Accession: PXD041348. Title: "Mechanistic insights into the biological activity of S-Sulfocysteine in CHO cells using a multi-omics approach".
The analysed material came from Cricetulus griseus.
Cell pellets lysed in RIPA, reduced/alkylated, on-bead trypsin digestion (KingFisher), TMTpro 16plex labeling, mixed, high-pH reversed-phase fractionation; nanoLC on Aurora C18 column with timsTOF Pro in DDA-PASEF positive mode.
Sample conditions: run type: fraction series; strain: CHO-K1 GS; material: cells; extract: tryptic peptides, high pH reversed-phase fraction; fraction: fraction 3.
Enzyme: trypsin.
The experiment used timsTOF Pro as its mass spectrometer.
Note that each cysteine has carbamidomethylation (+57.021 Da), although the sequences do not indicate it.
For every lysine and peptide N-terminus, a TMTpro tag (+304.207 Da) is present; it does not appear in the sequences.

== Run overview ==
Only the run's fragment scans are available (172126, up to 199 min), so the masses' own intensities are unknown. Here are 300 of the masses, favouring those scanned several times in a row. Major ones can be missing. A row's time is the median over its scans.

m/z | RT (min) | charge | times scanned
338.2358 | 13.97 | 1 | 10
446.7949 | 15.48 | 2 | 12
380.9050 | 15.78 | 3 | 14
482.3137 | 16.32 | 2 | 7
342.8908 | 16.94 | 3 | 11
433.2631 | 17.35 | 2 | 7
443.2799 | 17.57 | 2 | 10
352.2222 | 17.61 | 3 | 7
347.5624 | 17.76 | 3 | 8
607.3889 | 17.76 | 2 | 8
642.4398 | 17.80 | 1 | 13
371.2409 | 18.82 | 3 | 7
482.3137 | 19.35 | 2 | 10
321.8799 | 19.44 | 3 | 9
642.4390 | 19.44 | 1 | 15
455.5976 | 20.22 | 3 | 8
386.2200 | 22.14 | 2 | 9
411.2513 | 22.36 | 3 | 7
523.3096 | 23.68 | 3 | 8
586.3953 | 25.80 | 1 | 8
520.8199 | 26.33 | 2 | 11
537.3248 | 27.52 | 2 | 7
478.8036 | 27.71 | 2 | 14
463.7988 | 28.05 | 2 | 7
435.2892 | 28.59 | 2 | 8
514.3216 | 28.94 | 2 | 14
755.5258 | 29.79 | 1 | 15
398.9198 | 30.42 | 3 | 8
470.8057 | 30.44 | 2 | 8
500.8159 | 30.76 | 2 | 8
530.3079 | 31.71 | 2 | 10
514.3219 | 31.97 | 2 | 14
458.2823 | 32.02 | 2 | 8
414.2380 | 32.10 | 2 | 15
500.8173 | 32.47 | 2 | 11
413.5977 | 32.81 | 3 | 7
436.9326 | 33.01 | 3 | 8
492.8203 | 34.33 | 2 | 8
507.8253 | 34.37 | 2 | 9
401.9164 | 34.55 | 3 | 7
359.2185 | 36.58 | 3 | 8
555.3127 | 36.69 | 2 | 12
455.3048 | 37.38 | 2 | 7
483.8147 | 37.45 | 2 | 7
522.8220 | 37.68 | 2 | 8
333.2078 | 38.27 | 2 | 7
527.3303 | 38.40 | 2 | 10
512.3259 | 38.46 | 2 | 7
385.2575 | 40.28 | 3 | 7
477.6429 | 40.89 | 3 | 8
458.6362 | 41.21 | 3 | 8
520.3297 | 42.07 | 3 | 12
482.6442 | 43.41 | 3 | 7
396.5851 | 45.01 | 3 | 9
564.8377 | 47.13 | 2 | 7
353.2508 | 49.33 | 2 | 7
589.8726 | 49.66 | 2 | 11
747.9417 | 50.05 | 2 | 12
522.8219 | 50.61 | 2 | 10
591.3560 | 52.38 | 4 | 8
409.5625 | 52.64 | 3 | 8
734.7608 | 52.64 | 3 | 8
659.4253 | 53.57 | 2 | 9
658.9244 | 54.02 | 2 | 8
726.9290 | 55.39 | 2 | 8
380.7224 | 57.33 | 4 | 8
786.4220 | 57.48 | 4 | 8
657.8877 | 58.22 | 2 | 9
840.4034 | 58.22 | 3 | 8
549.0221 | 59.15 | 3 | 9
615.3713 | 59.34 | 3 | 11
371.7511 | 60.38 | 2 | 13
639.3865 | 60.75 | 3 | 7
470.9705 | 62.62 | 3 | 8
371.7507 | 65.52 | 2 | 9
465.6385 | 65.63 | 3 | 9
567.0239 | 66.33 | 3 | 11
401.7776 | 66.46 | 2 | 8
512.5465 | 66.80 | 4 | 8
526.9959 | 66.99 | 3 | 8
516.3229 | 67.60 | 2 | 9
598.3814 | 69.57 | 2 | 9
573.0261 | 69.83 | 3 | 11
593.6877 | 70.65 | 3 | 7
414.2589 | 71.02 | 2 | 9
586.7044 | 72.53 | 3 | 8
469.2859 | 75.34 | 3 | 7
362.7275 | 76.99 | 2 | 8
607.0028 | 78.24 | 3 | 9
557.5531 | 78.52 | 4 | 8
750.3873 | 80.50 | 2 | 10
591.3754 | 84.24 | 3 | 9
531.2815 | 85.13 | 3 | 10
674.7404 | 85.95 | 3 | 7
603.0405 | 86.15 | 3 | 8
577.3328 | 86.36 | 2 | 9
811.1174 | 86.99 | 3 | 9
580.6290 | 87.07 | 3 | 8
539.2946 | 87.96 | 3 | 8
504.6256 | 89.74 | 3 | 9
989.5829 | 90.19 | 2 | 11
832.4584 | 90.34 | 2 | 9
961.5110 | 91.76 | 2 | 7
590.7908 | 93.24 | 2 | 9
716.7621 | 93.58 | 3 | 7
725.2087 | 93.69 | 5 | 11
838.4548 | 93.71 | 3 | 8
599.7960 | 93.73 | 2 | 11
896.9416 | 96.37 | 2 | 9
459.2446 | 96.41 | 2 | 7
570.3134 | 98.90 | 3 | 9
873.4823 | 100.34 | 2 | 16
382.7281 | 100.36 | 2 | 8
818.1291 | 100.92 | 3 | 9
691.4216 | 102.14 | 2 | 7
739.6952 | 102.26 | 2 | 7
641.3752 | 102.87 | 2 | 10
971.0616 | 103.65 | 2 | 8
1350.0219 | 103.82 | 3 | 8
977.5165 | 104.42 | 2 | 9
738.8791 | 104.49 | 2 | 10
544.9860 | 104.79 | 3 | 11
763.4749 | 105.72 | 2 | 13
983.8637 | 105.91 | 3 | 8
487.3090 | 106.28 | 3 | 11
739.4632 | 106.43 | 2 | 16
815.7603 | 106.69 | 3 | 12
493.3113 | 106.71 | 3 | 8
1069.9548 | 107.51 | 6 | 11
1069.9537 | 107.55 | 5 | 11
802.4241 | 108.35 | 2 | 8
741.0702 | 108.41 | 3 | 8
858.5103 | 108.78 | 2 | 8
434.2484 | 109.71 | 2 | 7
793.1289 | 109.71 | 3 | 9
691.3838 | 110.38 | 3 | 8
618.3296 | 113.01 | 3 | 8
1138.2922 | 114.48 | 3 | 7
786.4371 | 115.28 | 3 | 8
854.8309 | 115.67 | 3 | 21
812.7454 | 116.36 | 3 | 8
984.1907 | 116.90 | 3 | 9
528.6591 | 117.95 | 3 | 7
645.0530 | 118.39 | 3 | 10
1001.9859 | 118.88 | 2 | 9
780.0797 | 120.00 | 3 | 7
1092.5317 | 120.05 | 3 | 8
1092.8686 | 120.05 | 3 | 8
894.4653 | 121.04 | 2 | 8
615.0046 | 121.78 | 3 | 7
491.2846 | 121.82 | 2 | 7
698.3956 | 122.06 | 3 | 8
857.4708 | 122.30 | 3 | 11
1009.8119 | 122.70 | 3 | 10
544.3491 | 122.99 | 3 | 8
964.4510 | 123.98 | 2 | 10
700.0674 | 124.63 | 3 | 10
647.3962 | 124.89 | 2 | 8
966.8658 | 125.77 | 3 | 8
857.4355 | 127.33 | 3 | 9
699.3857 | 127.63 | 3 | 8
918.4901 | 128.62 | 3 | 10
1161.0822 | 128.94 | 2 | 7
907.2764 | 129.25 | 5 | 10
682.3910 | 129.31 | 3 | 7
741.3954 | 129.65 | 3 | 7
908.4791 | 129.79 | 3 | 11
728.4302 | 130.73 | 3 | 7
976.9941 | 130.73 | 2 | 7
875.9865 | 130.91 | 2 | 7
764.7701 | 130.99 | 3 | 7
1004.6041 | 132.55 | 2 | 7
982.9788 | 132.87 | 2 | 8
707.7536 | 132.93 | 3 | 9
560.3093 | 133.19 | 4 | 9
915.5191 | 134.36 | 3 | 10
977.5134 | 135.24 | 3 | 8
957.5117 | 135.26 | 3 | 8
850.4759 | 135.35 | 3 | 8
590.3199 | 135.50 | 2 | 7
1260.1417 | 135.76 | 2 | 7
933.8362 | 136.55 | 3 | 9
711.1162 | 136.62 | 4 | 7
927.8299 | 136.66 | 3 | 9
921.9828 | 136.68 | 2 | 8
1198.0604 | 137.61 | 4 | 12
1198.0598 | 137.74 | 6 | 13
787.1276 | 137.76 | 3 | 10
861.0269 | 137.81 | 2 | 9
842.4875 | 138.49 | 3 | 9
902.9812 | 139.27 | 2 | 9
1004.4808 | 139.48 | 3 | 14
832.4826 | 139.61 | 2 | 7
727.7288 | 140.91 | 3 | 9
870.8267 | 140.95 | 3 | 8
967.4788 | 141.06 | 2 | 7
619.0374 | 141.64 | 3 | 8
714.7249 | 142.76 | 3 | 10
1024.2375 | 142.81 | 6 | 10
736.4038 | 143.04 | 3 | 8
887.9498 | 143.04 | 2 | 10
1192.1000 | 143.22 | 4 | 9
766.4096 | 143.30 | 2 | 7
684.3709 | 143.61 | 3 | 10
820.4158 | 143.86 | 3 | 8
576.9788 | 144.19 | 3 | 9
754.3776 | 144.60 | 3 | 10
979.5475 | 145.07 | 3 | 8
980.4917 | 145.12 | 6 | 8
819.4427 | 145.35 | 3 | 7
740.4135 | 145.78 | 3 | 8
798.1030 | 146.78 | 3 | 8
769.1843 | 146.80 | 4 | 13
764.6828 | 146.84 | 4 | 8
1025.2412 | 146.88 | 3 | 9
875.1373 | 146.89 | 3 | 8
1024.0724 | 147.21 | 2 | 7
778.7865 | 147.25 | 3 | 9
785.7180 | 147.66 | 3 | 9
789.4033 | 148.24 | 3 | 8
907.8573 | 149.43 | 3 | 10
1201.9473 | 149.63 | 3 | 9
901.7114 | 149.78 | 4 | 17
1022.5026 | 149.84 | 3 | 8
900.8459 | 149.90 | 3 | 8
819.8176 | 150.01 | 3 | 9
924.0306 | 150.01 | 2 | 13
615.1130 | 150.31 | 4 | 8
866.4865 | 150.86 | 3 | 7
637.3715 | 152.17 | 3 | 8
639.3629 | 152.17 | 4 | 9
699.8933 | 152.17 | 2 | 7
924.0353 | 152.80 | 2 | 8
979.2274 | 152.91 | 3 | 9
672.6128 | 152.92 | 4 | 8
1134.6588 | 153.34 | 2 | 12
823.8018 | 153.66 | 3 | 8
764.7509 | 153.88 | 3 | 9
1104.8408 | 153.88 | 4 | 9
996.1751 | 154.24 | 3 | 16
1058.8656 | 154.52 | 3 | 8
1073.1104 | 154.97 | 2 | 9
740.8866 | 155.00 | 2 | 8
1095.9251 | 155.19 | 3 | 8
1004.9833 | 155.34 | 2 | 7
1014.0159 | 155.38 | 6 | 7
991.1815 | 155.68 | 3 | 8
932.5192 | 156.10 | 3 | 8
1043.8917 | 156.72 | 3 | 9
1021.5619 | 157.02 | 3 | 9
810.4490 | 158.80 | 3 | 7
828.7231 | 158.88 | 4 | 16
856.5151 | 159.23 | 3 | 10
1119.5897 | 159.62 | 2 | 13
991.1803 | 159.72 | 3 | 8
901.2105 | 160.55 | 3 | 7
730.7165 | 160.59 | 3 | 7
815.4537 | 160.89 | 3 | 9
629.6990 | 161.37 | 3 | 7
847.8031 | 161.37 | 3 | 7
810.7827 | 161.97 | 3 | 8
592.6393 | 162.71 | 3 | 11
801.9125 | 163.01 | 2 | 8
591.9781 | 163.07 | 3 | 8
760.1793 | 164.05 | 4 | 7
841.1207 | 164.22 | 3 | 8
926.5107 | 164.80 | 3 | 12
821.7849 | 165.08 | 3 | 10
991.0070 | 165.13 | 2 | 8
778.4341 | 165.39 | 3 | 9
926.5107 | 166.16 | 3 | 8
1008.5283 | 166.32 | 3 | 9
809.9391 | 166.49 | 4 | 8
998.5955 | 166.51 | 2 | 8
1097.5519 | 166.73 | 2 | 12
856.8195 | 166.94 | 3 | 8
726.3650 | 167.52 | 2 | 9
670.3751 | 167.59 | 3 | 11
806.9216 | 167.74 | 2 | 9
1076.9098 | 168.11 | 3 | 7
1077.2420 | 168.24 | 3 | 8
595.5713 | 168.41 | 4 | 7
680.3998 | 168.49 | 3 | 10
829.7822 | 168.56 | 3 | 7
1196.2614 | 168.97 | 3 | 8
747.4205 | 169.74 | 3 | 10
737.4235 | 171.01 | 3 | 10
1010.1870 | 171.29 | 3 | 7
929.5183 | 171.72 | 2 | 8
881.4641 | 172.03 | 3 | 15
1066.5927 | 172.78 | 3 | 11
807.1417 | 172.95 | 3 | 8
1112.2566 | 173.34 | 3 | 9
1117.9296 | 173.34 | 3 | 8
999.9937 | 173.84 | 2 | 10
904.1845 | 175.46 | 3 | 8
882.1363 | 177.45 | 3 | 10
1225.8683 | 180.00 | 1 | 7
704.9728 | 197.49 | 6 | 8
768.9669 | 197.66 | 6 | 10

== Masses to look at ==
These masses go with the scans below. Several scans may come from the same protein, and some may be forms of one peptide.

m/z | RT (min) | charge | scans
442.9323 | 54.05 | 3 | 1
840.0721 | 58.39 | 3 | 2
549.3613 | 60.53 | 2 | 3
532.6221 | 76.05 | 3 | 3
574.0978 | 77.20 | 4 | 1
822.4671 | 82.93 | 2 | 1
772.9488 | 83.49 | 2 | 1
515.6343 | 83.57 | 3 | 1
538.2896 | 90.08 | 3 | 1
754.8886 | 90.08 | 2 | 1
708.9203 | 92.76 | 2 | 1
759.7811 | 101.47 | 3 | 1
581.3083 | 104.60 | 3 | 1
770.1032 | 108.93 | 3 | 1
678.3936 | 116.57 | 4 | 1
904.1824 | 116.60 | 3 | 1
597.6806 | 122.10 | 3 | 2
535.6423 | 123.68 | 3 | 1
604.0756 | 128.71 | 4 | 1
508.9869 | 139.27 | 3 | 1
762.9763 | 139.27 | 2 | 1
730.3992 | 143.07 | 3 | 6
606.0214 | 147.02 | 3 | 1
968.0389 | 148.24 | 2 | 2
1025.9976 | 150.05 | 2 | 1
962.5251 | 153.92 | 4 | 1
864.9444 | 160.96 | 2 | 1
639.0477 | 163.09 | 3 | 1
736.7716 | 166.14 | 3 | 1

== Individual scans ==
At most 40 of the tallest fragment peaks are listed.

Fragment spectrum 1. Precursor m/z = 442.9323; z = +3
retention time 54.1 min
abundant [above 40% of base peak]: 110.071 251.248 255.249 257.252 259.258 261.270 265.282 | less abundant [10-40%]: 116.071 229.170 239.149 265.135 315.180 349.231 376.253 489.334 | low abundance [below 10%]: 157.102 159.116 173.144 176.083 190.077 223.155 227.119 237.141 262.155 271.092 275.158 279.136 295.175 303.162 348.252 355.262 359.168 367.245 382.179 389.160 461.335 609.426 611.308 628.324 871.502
Sequence: ALPITQHSR
Confidence: fairly high, 95%
Source protein: Pre-mRNA-splicing factor SYF1 (Xab2, G3HWW6)
Matched peaks: y2 at 262.155; y5 at 628.324; b1 at 376.253; b2 at 489.334; y3-NH3 at 382.179; a1 at 348.252; a2 at 461.335; H immonium at 110.071

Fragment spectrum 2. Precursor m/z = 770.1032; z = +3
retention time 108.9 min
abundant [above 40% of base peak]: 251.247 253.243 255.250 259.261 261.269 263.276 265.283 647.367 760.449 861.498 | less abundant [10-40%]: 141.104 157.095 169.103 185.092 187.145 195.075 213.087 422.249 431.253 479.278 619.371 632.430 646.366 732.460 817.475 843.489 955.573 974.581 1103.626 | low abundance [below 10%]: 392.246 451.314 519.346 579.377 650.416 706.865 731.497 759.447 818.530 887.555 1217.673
Sequence: TLLVSSPAIDNNEAQK
Confidence: fairly high, 90%
Source protein: RNA-binding protein 26 (Rbm26, A0A9J7F780)
Matched peaks: y2 at 579.377; y3 at 650.416; b2 at 519.346; b3 at 632.430; b4 at 731.497; b5 at 818.530; b6-H2O at 887.555

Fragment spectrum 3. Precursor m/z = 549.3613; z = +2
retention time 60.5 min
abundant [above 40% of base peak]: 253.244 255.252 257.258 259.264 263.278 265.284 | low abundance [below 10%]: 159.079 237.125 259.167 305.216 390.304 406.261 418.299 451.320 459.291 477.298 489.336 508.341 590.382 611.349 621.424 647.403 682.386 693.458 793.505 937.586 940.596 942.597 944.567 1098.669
Sequence: no reliable match

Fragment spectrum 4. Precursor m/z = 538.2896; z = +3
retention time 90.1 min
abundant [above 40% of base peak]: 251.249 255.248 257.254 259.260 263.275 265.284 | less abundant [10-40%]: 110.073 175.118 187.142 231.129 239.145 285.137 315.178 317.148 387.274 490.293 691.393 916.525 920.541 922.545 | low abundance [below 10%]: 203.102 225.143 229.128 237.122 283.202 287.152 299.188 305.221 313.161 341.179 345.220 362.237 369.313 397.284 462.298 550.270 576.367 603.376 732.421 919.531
Sequence: AISSTEAVFNNR
Confidence: fairly high, 90%
Source protein: RNA-binding protein 26 (Rbm26, A0A9J7F780)
Matched peaks: y1 at 175.118; y4 at 550.270; b3 at 576.367

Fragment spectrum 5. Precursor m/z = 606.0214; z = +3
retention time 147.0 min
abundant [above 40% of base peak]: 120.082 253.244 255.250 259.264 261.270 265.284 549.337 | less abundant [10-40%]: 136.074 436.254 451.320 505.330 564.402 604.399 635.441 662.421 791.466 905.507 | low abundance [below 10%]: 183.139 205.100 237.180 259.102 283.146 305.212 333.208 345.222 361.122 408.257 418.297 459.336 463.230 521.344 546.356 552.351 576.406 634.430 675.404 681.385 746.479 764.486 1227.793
Sequence: MIIENFEALK
Confidence: high, 99%
Source protein: RNA-binding protein 26 (Rbm26, A0A9J7F780)
Matched peaks: y1 at 451.320; y2 at 564.402; y3 at 635.441; y4 at 764.486; b1 at 436.254; b2 at 549.337; b3 at 662.421; b4 at 791.466; b5 at 905.507; y4-H2O at 746.479; a1 at 408.257; a2 at 521.344; a3 at 634.430; F immonium at 120.082; tag ion at 305.212

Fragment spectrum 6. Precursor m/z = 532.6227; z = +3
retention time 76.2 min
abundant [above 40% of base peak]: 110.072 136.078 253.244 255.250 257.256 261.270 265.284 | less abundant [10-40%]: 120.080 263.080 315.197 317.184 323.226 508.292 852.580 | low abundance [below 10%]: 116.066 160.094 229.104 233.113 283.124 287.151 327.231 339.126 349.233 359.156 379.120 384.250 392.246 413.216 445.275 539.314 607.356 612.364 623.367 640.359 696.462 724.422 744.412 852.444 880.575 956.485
Sequence: SFTPDHVVYAR
Confidence: high, 99%
Source protein: Caveolae associated 1 (Cavin1, G3HLX0)
Matched peaks: y4 at 508.292; y5 at 607.356; y6 at 744.412; y8 at 956.485; b1 at 392.246; b2 at 539.314; b3 at 640.359; b5 at 852.444; a3 at 612.364; H immonium at 110.072; F immonium at 120.080; Y immonium at 136.078

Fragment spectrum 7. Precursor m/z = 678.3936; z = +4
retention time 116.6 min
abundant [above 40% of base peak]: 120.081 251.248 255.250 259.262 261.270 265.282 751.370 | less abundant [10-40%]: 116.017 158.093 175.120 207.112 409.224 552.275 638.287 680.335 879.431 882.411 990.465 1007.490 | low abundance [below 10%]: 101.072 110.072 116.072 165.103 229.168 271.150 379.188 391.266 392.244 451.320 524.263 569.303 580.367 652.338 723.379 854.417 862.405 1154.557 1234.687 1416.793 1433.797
Sequence: LIQPDHPQISQQVAASLEK
Confidence: low, 60%
Source protein: Probable E3 ubiquitin-protein ligase HERC4 (Herc4, A0A8C2LZF6), if the peptide is right
Matched peaks: y1 at 451.320; y2 at 580.367; b10 at 1433.797; b10-NH3 at 1416.793; Q immonium at 101.072; H immonium at 110.072
Probably mixed in: SCQAMFQQINDSFR [z=3] - y1 at 175.120; b2 at 552.275; y5 at 638.287; b3 at 680.335; b4 at 751.370; y7 at 879.431; b5 at 882.411; y8 at 1007.490; y9 at 1154.557

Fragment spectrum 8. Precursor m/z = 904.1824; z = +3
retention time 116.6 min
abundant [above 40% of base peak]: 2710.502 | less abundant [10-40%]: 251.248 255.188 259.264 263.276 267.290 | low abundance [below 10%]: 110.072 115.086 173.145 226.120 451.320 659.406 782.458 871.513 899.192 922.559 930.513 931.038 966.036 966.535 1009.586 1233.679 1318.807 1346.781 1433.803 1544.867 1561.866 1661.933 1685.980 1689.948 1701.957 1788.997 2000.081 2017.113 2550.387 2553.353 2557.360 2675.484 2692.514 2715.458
Sequence: LIQPDHPQISQQVAASLEK
Confidence: fairly high, 90%
Source protein: Probable E3 ubiquitin-protein ligase HERC4 (Herc4, A0A8C2LZF6)
Matched peaks: y1 at 451.320; y6 at 922.559; b5 at 871.513; b8 at 1233.679; b9 at 1346.781; b10 at 1433.803; b11 at 1561.866; b12 at 1689.948; b13 at 1788.997; b14++ at 930.513; b15++ at 966.036; b11-NH3 at 1544.867; b16-H2O at 2000.081; a12 at 1661.933; H immonium at 110.072

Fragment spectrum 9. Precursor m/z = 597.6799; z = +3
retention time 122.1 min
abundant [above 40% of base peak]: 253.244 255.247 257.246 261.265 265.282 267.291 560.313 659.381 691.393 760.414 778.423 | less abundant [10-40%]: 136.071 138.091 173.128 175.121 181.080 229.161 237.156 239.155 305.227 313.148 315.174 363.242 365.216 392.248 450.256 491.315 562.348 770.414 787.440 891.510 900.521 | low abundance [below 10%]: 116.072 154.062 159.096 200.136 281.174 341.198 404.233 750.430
Sequence: SVAESLLQVGVTQR
Confidence: high, 99%
Source protein: Prenylcysteine oxidase-like isoform X2 (Pcyox1l, A0A9J7FIS1)
Matched peaks: y1 at 175.121; y5 at 560.313; y6 at 659.381; y7 at 787.440; y8 at 900.521; b1 at 392.248; b2 at 491.315; b3 at 562.348; b4 at 691.393; b5 at 778.423; b6 at 891.510; y7-NH3 at 770.414; b5-H2O at 760.414; a5 at 750.430

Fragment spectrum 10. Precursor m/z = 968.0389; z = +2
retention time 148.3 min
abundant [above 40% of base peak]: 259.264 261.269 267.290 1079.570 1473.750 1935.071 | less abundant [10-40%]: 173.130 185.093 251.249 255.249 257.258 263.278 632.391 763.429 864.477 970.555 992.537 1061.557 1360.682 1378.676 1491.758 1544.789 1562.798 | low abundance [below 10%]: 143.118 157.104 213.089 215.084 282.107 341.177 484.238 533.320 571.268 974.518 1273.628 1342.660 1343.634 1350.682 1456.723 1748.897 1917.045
Sequence: unknown

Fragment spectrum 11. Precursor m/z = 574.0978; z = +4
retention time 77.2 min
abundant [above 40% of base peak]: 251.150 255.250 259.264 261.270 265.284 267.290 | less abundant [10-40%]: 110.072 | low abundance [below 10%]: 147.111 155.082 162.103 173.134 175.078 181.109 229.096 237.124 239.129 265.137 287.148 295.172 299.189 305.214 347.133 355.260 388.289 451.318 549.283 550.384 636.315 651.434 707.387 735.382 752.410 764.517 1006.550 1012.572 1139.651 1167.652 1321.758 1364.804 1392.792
Sequence: EDSVKPGAHLTVK
Confidence: fairly high, 90%
Source protein: Heterogeneous nuclear ribonucleoprotein A3 (Hnrnpa3, A0A8C2LP26)
Matched peaks: y1 at 451.318; y2 at 550.384; y3 at 651.434; y4 at 764.517; b2 at 549.283; b3 at 636.315; b4 at 735.382; b7 at 1321.758; b8 at 1392.792; a4 at 707.387; a8 at 1364.804; H immonium at 110.072; tag ion at 305.214

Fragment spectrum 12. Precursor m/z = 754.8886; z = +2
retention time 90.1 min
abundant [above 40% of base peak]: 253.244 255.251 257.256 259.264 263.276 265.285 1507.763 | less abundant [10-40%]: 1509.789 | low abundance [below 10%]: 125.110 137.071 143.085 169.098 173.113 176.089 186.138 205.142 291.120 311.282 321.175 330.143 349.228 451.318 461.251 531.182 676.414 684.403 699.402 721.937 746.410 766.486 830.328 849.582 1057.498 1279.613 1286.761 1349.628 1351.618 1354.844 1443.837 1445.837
Sequence: FADMECK
Confidence: fairly high, 90%
Source protein: Pre-mRNA-splicing factor SYF1 (Xab2, G3HWW6)
Matched peaks: y1 at 451.318; y6 at 1057.498

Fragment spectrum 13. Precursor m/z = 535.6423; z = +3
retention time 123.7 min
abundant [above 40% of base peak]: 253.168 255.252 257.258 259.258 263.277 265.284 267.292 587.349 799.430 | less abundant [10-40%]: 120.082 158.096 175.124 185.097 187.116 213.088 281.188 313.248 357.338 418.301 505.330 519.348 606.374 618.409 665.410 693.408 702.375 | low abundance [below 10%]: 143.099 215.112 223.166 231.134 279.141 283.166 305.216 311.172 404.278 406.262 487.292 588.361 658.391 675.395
Sequence: LTSSLPDVEALR
Confidence: high, 99%
Source protein: Probable E3 ubiquitin-protein ligase HERC4 (Herc4, A0A8C2LZF6)
Matched peaks: y5 at 587.349; y6 at 702.375; y7 at 799.430; b1 at 418.301; b2 at 519.348; b3 at 606.374; b4 at 693.408; b3-H2O at 588.361; b4-H2O at 675.395; a4 at 665.410; tag ion at 305.216

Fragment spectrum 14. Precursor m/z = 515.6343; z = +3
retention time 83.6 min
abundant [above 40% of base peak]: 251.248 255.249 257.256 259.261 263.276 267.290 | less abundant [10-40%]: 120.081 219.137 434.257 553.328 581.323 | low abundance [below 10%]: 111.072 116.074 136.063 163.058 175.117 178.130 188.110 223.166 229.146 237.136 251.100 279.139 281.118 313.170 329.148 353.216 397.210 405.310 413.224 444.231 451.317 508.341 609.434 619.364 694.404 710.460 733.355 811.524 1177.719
Sequence: EFLQSQGK
Confidence: high, 98%
Source protein: Aminopeptidase B (Rnpep, A0A8C2MKF9)
Matched peaks: y1 at 451.317; y2 at 508.341; b1 at 434.257; b2 at 581.323; b3 at 694.404; y3-NH3 at 619.364; y4-H2O++ at 353.216; a2 at 553.328; F immonium at 120.081

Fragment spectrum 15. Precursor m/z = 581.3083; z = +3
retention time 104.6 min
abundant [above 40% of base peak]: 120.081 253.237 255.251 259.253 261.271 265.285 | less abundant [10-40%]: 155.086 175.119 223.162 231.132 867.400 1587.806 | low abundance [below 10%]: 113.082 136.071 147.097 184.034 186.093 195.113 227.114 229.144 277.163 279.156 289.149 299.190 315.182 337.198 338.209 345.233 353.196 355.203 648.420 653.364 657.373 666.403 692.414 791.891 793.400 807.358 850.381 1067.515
Sequence: RVDSIPGFEFDR
Confidence: fairly high, 90%
Source protein: Aminopeptidase B (Rnpep, A0A8C2MKF9)
Matched peaks: y1 at 175.119; y7 at 867.400; y9 at 1067.515; b3++ at 338.209; b9++ at 653.364; y7-NH3 at 850.381; F immonium at 120.081

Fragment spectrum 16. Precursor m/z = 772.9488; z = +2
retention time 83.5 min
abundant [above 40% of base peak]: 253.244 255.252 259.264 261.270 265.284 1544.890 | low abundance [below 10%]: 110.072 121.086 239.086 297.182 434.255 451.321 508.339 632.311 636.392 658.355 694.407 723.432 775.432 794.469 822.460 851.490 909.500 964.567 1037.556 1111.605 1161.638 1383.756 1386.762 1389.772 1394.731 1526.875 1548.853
The same neutral mass as scan 14, in a different charge state and at about the same time. Recurring here: scan 14's b1, b3, y1 and y2.
Sequence: EFLQSQGK
Confidence: fairly high, 90%
Source protein: Aminopeptidase B (Rnpep, A0A8C2MKF9)
Matched peaks: y1 at 451.321; y2 at 508.339; y3 at 636.392; y4 at 723.432; y5 at 851.490; y6 at 964.567; b1 at 434.255; b3 at 694.407; b4 at 822.460; b5 at 909.500; b6 at 1037.556; a4 at 794.469; precursor at 1544.890

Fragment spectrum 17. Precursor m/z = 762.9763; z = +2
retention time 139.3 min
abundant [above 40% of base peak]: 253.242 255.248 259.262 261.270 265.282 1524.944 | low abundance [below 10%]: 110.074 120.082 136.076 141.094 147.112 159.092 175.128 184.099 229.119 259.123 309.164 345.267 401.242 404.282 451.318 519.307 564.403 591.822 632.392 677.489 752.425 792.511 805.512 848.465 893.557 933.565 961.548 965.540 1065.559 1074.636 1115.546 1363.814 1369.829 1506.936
Sequence: VDITDLIK
Confidence: fairly high, 90%
Source protein: TBC1 domain family member 8B (Tbc1d8b, A0A9J7GLU8)
Matched peaks: y1 at 451.318; y2 at 564.403; y3 at 677.489; y4 at 792.511; y5 at 893.557; b1 at 404.282; b2 at 519.307; b3 at 632.392; b5 at 848.465; b6 at 961.548; b7 at 1074.636; precursor at 1524.944

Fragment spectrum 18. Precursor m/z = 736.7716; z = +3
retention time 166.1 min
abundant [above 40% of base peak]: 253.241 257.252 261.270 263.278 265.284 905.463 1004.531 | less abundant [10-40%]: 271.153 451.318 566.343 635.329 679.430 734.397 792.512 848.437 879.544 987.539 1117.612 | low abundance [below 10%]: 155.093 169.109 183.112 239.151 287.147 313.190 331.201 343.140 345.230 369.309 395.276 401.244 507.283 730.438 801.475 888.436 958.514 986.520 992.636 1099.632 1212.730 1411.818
Sequence: SDQVNGVLVLSLLDK
Confidence: high, 99%
Source protein: Caveolae associated 1 (Cavin1, G3HLX0)
Matched peaks: y1 at 451.318; y2 at 566.343; y3 at 679.430; y4 at 792.512; y5 at 879.544; y6 at 992.636; b3 at 635.329; b4 at 734.397; b5 at 848.437; b6 at 905.463; b7 at 1004.531; b8 at 1117.612; b6-NH3 at 888.436; b7-H2O at 986.520

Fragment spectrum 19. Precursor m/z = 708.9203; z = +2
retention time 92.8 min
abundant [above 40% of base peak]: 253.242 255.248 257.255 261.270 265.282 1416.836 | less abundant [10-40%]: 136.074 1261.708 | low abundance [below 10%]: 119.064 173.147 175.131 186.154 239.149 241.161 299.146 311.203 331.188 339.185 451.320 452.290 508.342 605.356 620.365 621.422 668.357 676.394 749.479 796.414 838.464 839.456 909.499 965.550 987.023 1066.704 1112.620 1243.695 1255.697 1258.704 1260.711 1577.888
Sequence: FTDQLGK
Confidence: fairly high, 90%
Source protein: Pre-mRNA-splicing factor SYF1 (Xab2, G3HWW6)
Matched peaks: y1 at 451.320; y2 at 508.342; y3 at 621.422; y4 at 749.479; y6 at 965.550; b1 at 452.290; b3 at 668.357; b4 at 796.414; b5 at 909.499; precursor at 1416.836

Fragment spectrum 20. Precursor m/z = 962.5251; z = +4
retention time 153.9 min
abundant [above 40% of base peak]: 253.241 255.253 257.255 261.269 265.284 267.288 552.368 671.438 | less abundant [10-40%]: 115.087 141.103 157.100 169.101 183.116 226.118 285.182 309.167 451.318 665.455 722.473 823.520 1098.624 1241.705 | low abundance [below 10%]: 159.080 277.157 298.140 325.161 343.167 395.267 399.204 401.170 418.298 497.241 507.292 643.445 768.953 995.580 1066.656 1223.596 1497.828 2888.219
Sequence: LGPVPSGTVEPAEAQSATSDLPQVLSTSTGLTK
Confidence: fairly high, 90%
Source protein: RNA-binding protein 26 (Rbm26, A0A9J7F780)
Matched peaks: y1 at 451.318; y2 at 552.368; y3 at 665.455; y4 at 722.473; y5 at 823.520; y8 at 1098.624; b1 at 418.298; b4 at 671.438; b10 at 1241.705; b8-H2O at 995.580; a4 at 643.445; internal EPA at 298.140

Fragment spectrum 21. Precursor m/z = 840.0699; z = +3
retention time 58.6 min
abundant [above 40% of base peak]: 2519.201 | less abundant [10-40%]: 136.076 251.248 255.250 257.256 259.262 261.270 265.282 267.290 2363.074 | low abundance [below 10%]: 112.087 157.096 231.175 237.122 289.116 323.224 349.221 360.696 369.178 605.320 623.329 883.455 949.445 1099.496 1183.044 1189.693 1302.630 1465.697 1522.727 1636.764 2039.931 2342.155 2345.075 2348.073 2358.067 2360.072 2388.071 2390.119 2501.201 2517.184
Sequence: SSGSPYGGGYGSGGGSGGYGSRRF
Confidence: low, 60%
Source protein: Heterogeneous nuclear ribonucleoprotein A3 (Hnrnpa3, A0A8C2LP26), if the peptide is right
Matched peaks: y22 at 2039.931; b4 at 623.329; b6 at 883.455; b4-H2O at 605.320; R-NH3 immonium at 112.087; Y immonium at 136.076

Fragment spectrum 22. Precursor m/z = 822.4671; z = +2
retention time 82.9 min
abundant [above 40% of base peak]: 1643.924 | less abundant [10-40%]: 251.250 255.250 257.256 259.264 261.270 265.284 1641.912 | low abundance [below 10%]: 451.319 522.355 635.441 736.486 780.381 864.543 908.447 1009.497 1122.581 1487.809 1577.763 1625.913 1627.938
Sequence: GSEMAQTLAK
Confidence: fairly high, 90%
Source protein: Aminopeptidase B (Rnpep, A0A8C2MKF9)
Matched peaks: y1 at 451.319; y2 at 522.355; y3 at 635.441; y4 at 736.486; y5 at 864.543; b5 at 780.381; b6 at 908.447; b7 at 1009.497; b8 at 1122.581; precursor at 1643.924

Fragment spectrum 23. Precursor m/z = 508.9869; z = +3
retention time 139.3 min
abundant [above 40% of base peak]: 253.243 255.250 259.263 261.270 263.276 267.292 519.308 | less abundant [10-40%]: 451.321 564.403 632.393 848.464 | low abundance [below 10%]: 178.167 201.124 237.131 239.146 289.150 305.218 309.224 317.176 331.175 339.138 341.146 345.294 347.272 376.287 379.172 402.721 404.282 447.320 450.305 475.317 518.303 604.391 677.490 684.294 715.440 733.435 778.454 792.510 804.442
Same neutral mass as scan 17, in a different charge state and at about the same time. Shared peaks include that scan's b1, b2, b3, b5, y1, y2, y3 and y4.
Sequence: VDITDLIK
Confidence: high, 99%
Source protein: TBC1 domain family member 8B (Tbc1d8b, A0A9J7GLU8)
Matched peaks: y1 at 451.321; y2 at 564.403; y3 at 677.490; y4 at 792.510; b1 at 404.282; b2 at 519.308; b3 at 632.393; b4 at 733.435; b5 at 848.464; b4-H2O at 715.440; a1 at 376.287; a3 at 604.391

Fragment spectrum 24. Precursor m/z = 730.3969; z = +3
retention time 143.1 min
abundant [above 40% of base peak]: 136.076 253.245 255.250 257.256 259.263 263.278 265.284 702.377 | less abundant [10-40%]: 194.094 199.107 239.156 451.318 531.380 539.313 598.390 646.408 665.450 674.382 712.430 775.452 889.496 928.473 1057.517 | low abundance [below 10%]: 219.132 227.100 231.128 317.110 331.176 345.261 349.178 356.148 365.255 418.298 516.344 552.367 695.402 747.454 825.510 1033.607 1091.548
Sequence: LLDENSDCLINFK
Confidence: fairly high, 90%
Source protein: TBC1 domain family member 8B (Tbc1d8b, A0A9J7GLU8)
Matched peaks: y1 at 451.318; y2 at 598.390; y3 at 712.430; y4 at 825.510; b1 at 418.298; b2 at 531.380; b3 at 646.408; b4 at 775.452; b5 at 889.496; b7 at 1091.548; y3-NH3 at 695.402; a4 at 747.454

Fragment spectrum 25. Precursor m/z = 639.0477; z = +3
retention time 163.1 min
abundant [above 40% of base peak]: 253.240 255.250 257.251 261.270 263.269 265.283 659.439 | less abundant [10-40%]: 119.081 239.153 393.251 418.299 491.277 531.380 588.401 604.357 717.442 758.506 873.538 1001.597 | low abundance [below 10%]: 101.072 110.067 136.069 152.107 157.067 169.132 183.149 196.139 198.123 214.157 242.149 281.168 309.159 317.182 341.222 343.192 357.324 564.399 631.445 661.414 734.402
Sequence: IIGAVDQIQLTQAQL
Confidence: high, 99%
Source protein: Caveolae associated 1 (Cavin1, G3HLX0)
Matched peaks: b1 at 418.299; b2 at 531.380; b3 at 588.401; b4 at 659.439; b5 at 758.506; b6 at 873.538; b7 at 1001.597; y2-H2O at 242.149; a4 at 631.445; Q immonium at 101.072

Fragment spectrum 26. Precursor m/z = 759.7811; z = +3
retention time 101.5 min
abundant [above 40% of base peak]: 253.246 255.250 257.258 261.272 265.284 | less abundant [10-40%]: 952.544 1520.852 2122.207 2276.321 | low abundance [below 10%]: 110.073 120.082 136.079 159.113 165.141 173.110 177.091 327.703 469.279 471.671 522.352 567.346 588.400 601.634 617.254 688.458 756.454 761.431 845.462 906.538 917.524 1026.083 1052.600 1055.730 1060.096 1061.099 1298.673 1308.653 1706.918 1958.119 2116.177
Sequence: GLIAEEGKDSFAK
Confidence: fairly high, 90%
Source protein: TBC1 domain family member 8B (Tbc1d8b, A0A9J7GLU8)
Matched peaks: y2 at 522.352; y4 at 756.454; y10++ at 845.462; b3 at 588.400; b6 at 917.524; b9++ at 761.431; F immonium at 120.082

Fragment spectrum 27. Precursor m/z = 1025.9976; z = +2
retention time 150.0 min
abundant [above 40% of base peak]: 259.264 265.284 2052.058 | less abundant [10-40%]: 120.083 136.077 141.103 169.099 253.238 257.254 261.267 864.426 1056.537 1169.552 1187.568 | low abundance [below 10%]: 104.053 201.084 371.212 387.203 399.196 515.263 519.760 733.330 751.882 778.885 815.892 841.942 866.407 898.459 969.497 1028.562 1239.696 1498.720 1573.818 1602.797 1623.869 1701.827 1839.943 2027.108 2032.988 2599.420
Sequence: ASYGQSASMPAFAGAMSL
Confidence: fairly high, 90%
Source protein: Prenylcysteine oxidase-like isoform X2 (Pcyox1l, A0A9J7FIS1)
Matched peaks: y9 at 864.426; b6 at 898.459; b7 at 969.497; b8 at 1056.537; b9 at 1187.568; b15 at 1701.827; b9-H2O at 1169.552; internal PAFA at 387.203; internal PAFAGA at 515.263; M immonium at 104.053; F immonium at 120.083; Y immonium at 136.077

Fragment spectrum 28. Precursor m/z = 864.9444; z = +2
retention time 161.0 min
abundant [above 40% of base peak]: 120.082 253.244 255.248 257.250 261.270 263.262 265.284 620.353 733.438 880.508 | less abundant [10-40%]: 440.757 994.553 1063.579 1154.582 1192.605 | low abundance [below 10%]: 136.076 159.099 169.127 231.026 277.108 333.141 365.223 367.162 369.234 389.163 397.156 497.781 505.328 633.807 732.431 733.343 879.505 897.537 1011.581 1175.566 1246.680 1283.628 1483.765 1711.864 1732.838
Sequence: SLDLFNCEVTNL
Confidence: high, 99%
Source protein: Acidic leucine-rich nuclear phosphoprotein 32 family member (Anp32a, A0A8C2QN80)
Matched peaks: b2 at 505.328; b3 at 620.353; b4 at 733.438; b5 at 880.508; b6 at 994.553; b7 at 1154.582; b8 at 1283.628; b10 at 1483.765; F immonium at 120.082

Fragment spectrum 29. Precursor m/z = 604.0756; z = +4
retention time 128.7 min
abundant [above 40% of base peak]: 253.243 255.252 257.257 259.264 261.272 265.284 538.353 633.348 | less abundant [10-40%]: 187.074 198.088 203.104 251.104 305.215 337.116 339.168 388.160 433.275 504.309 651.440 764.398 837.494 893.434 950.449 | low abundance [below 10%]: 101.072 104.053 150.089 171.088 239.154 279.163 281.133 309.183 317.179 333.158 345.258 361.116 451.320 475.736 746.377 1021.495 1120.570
Sequence: QAEMEGAVQSIQGELSK
Confidence: high, 99%
Source protein: Caveolae associated 1 (Cavin1, G3HLX0)
Matched peaks: y1 at 451.320; y2 at 538.353; y3 at 651.440; y5 at 837.494; b1 at 433.275; b2 at 504.309; b3 at 633.348; b4 at 764.398; b5 at 893.434; b6 at 950.449; b7 at 1021.495; b8 at 1120.570; b4-H2O at 746.377; Q immonium at 101.072; M immonium at 104.053; tag ion at 305.215

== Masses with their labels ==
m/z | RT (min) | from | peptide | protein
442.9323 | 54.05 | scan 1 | ALPITQHSR | Xab2
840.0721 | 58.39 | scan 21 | SSGSPYGGGYGSGGGSGGYGSRRF (uncertain) | Hnrnpa3, if the peptide is right
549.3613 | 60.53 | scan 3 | no label | -
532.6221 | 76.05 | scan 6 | SFTPDHVVYAR | Cavin1
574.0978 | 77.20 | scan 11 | EDSVKPGAHLTVK | Hnrnpa3
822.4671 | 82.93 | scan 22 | GSEMAQTLAK | Rnpep
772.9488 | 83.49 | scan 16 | EFLQSQGK | Rnpep
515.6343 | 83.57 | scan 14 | EFLQSQGK | Rnpep
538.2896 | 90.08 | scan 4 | AISSTEAVFNNR | Rbm26
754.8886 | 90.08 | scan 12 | FADMECK | Xab2
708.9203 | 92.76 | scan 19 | FTDQLGK | Xab2
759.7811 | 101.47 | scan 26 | GLIAEEGKDSFAK | Tbc1d8b
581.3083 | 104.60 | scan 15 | RVDSIPGFEFDR | Rnpep
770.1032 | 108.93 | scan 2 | TLLVSSPAIDNNEAQK | Rbm26
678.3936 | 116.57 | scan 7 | LIQPDHPQISQQVAASLEK (uncertain) | Herc4, if the peptide is right
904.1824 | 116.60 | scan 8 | LIQPDHPQISQQVAASLEK | Herc4
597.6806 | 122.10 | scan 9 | SVAESLLQVGVTQR | Pcyox1l
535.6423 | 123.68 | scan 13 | LTSSLPDVEALR | Herc4
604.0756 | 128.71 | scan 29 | QAEMEGAVQSIQGELSK | Cavin1
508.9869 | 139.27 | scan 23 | VDITDLIK | Tbc1d8b
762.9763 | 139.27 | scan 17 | VDITDLIK | Tbc1d8b
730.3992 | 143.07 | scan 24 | LLDENSDCLINFK | Tbc1d8b
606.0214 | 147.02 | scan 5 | MIIENFEALK | Rbm26
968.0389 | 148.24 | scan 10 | no label | -
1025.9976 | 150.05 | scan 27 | ASYGQSASMPAFAGAMSL | Pcyox1l
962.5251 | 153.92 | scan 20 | LGPVPSGTVEPAEAQSATSDLPQVLSTSTGLTK | Rbm26
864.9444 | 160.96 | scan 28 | SLDLFNCEVTNL | Anp32a
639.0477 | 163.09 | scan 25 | IIGAVDQIQLTQAQL | Cavin1
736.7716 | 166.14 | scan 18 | SDQVNGVLVLSLLDK | Cavin1

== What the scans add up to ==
- Scans 1, 12 and 19: 3 peptides of Pre-mRNA-splicing factor SYF1 (Xab2, G3HWW6). These scans cover residues 139-147, 251-257 and 671-677 of its 855 residues.
- Scans 2, 4, 5 and 20: 4 peptides of RNA-binding protein 26 (Rbm26, A0A9J7F780). These scans cover residues 5-14, 596-607, 650-682 and 696-711 of its 993 residues.
- Scans 6, 18, 25 and 29: 4 peptides of Caveolae associated 1 (Cavin1, G3HLX0). These scans cover residues 48-77, 81-97 and 301-311 of its 391 residues.
- Scans 8 and 13: 2 peptides of Probable E3 ubiquitin-protein ligase HERC4 (Herc4, A0A8C2LZF6). These scans cover residues 470-488 and 494-505 of its 1057 residues. Scan 7 may belong here too.
- Scans 9 and 27: 2 peptides of Prenylcysteine oxidase-like isoform X2 (Pcyox1l, A0A9J7FIS1). These scans cover residues 190-203 and 215-232 of its 494 residues.
- Scans 14, 15, 16 and 22: 3 peptides of Aminopeptidase B (Rnpep, A0A8C2MKF9). These scans cover residues 470-481, 593-600 and 614-623 of its 650 residues.
- Scans 17, 23, 24 and 26: 3 peptides of TBC1 domain family member 8B (Tbc1d8b, A0A9J7GLU8). These scans cover residues 121-133, 738-745 and 867-879 of its 1119 residues.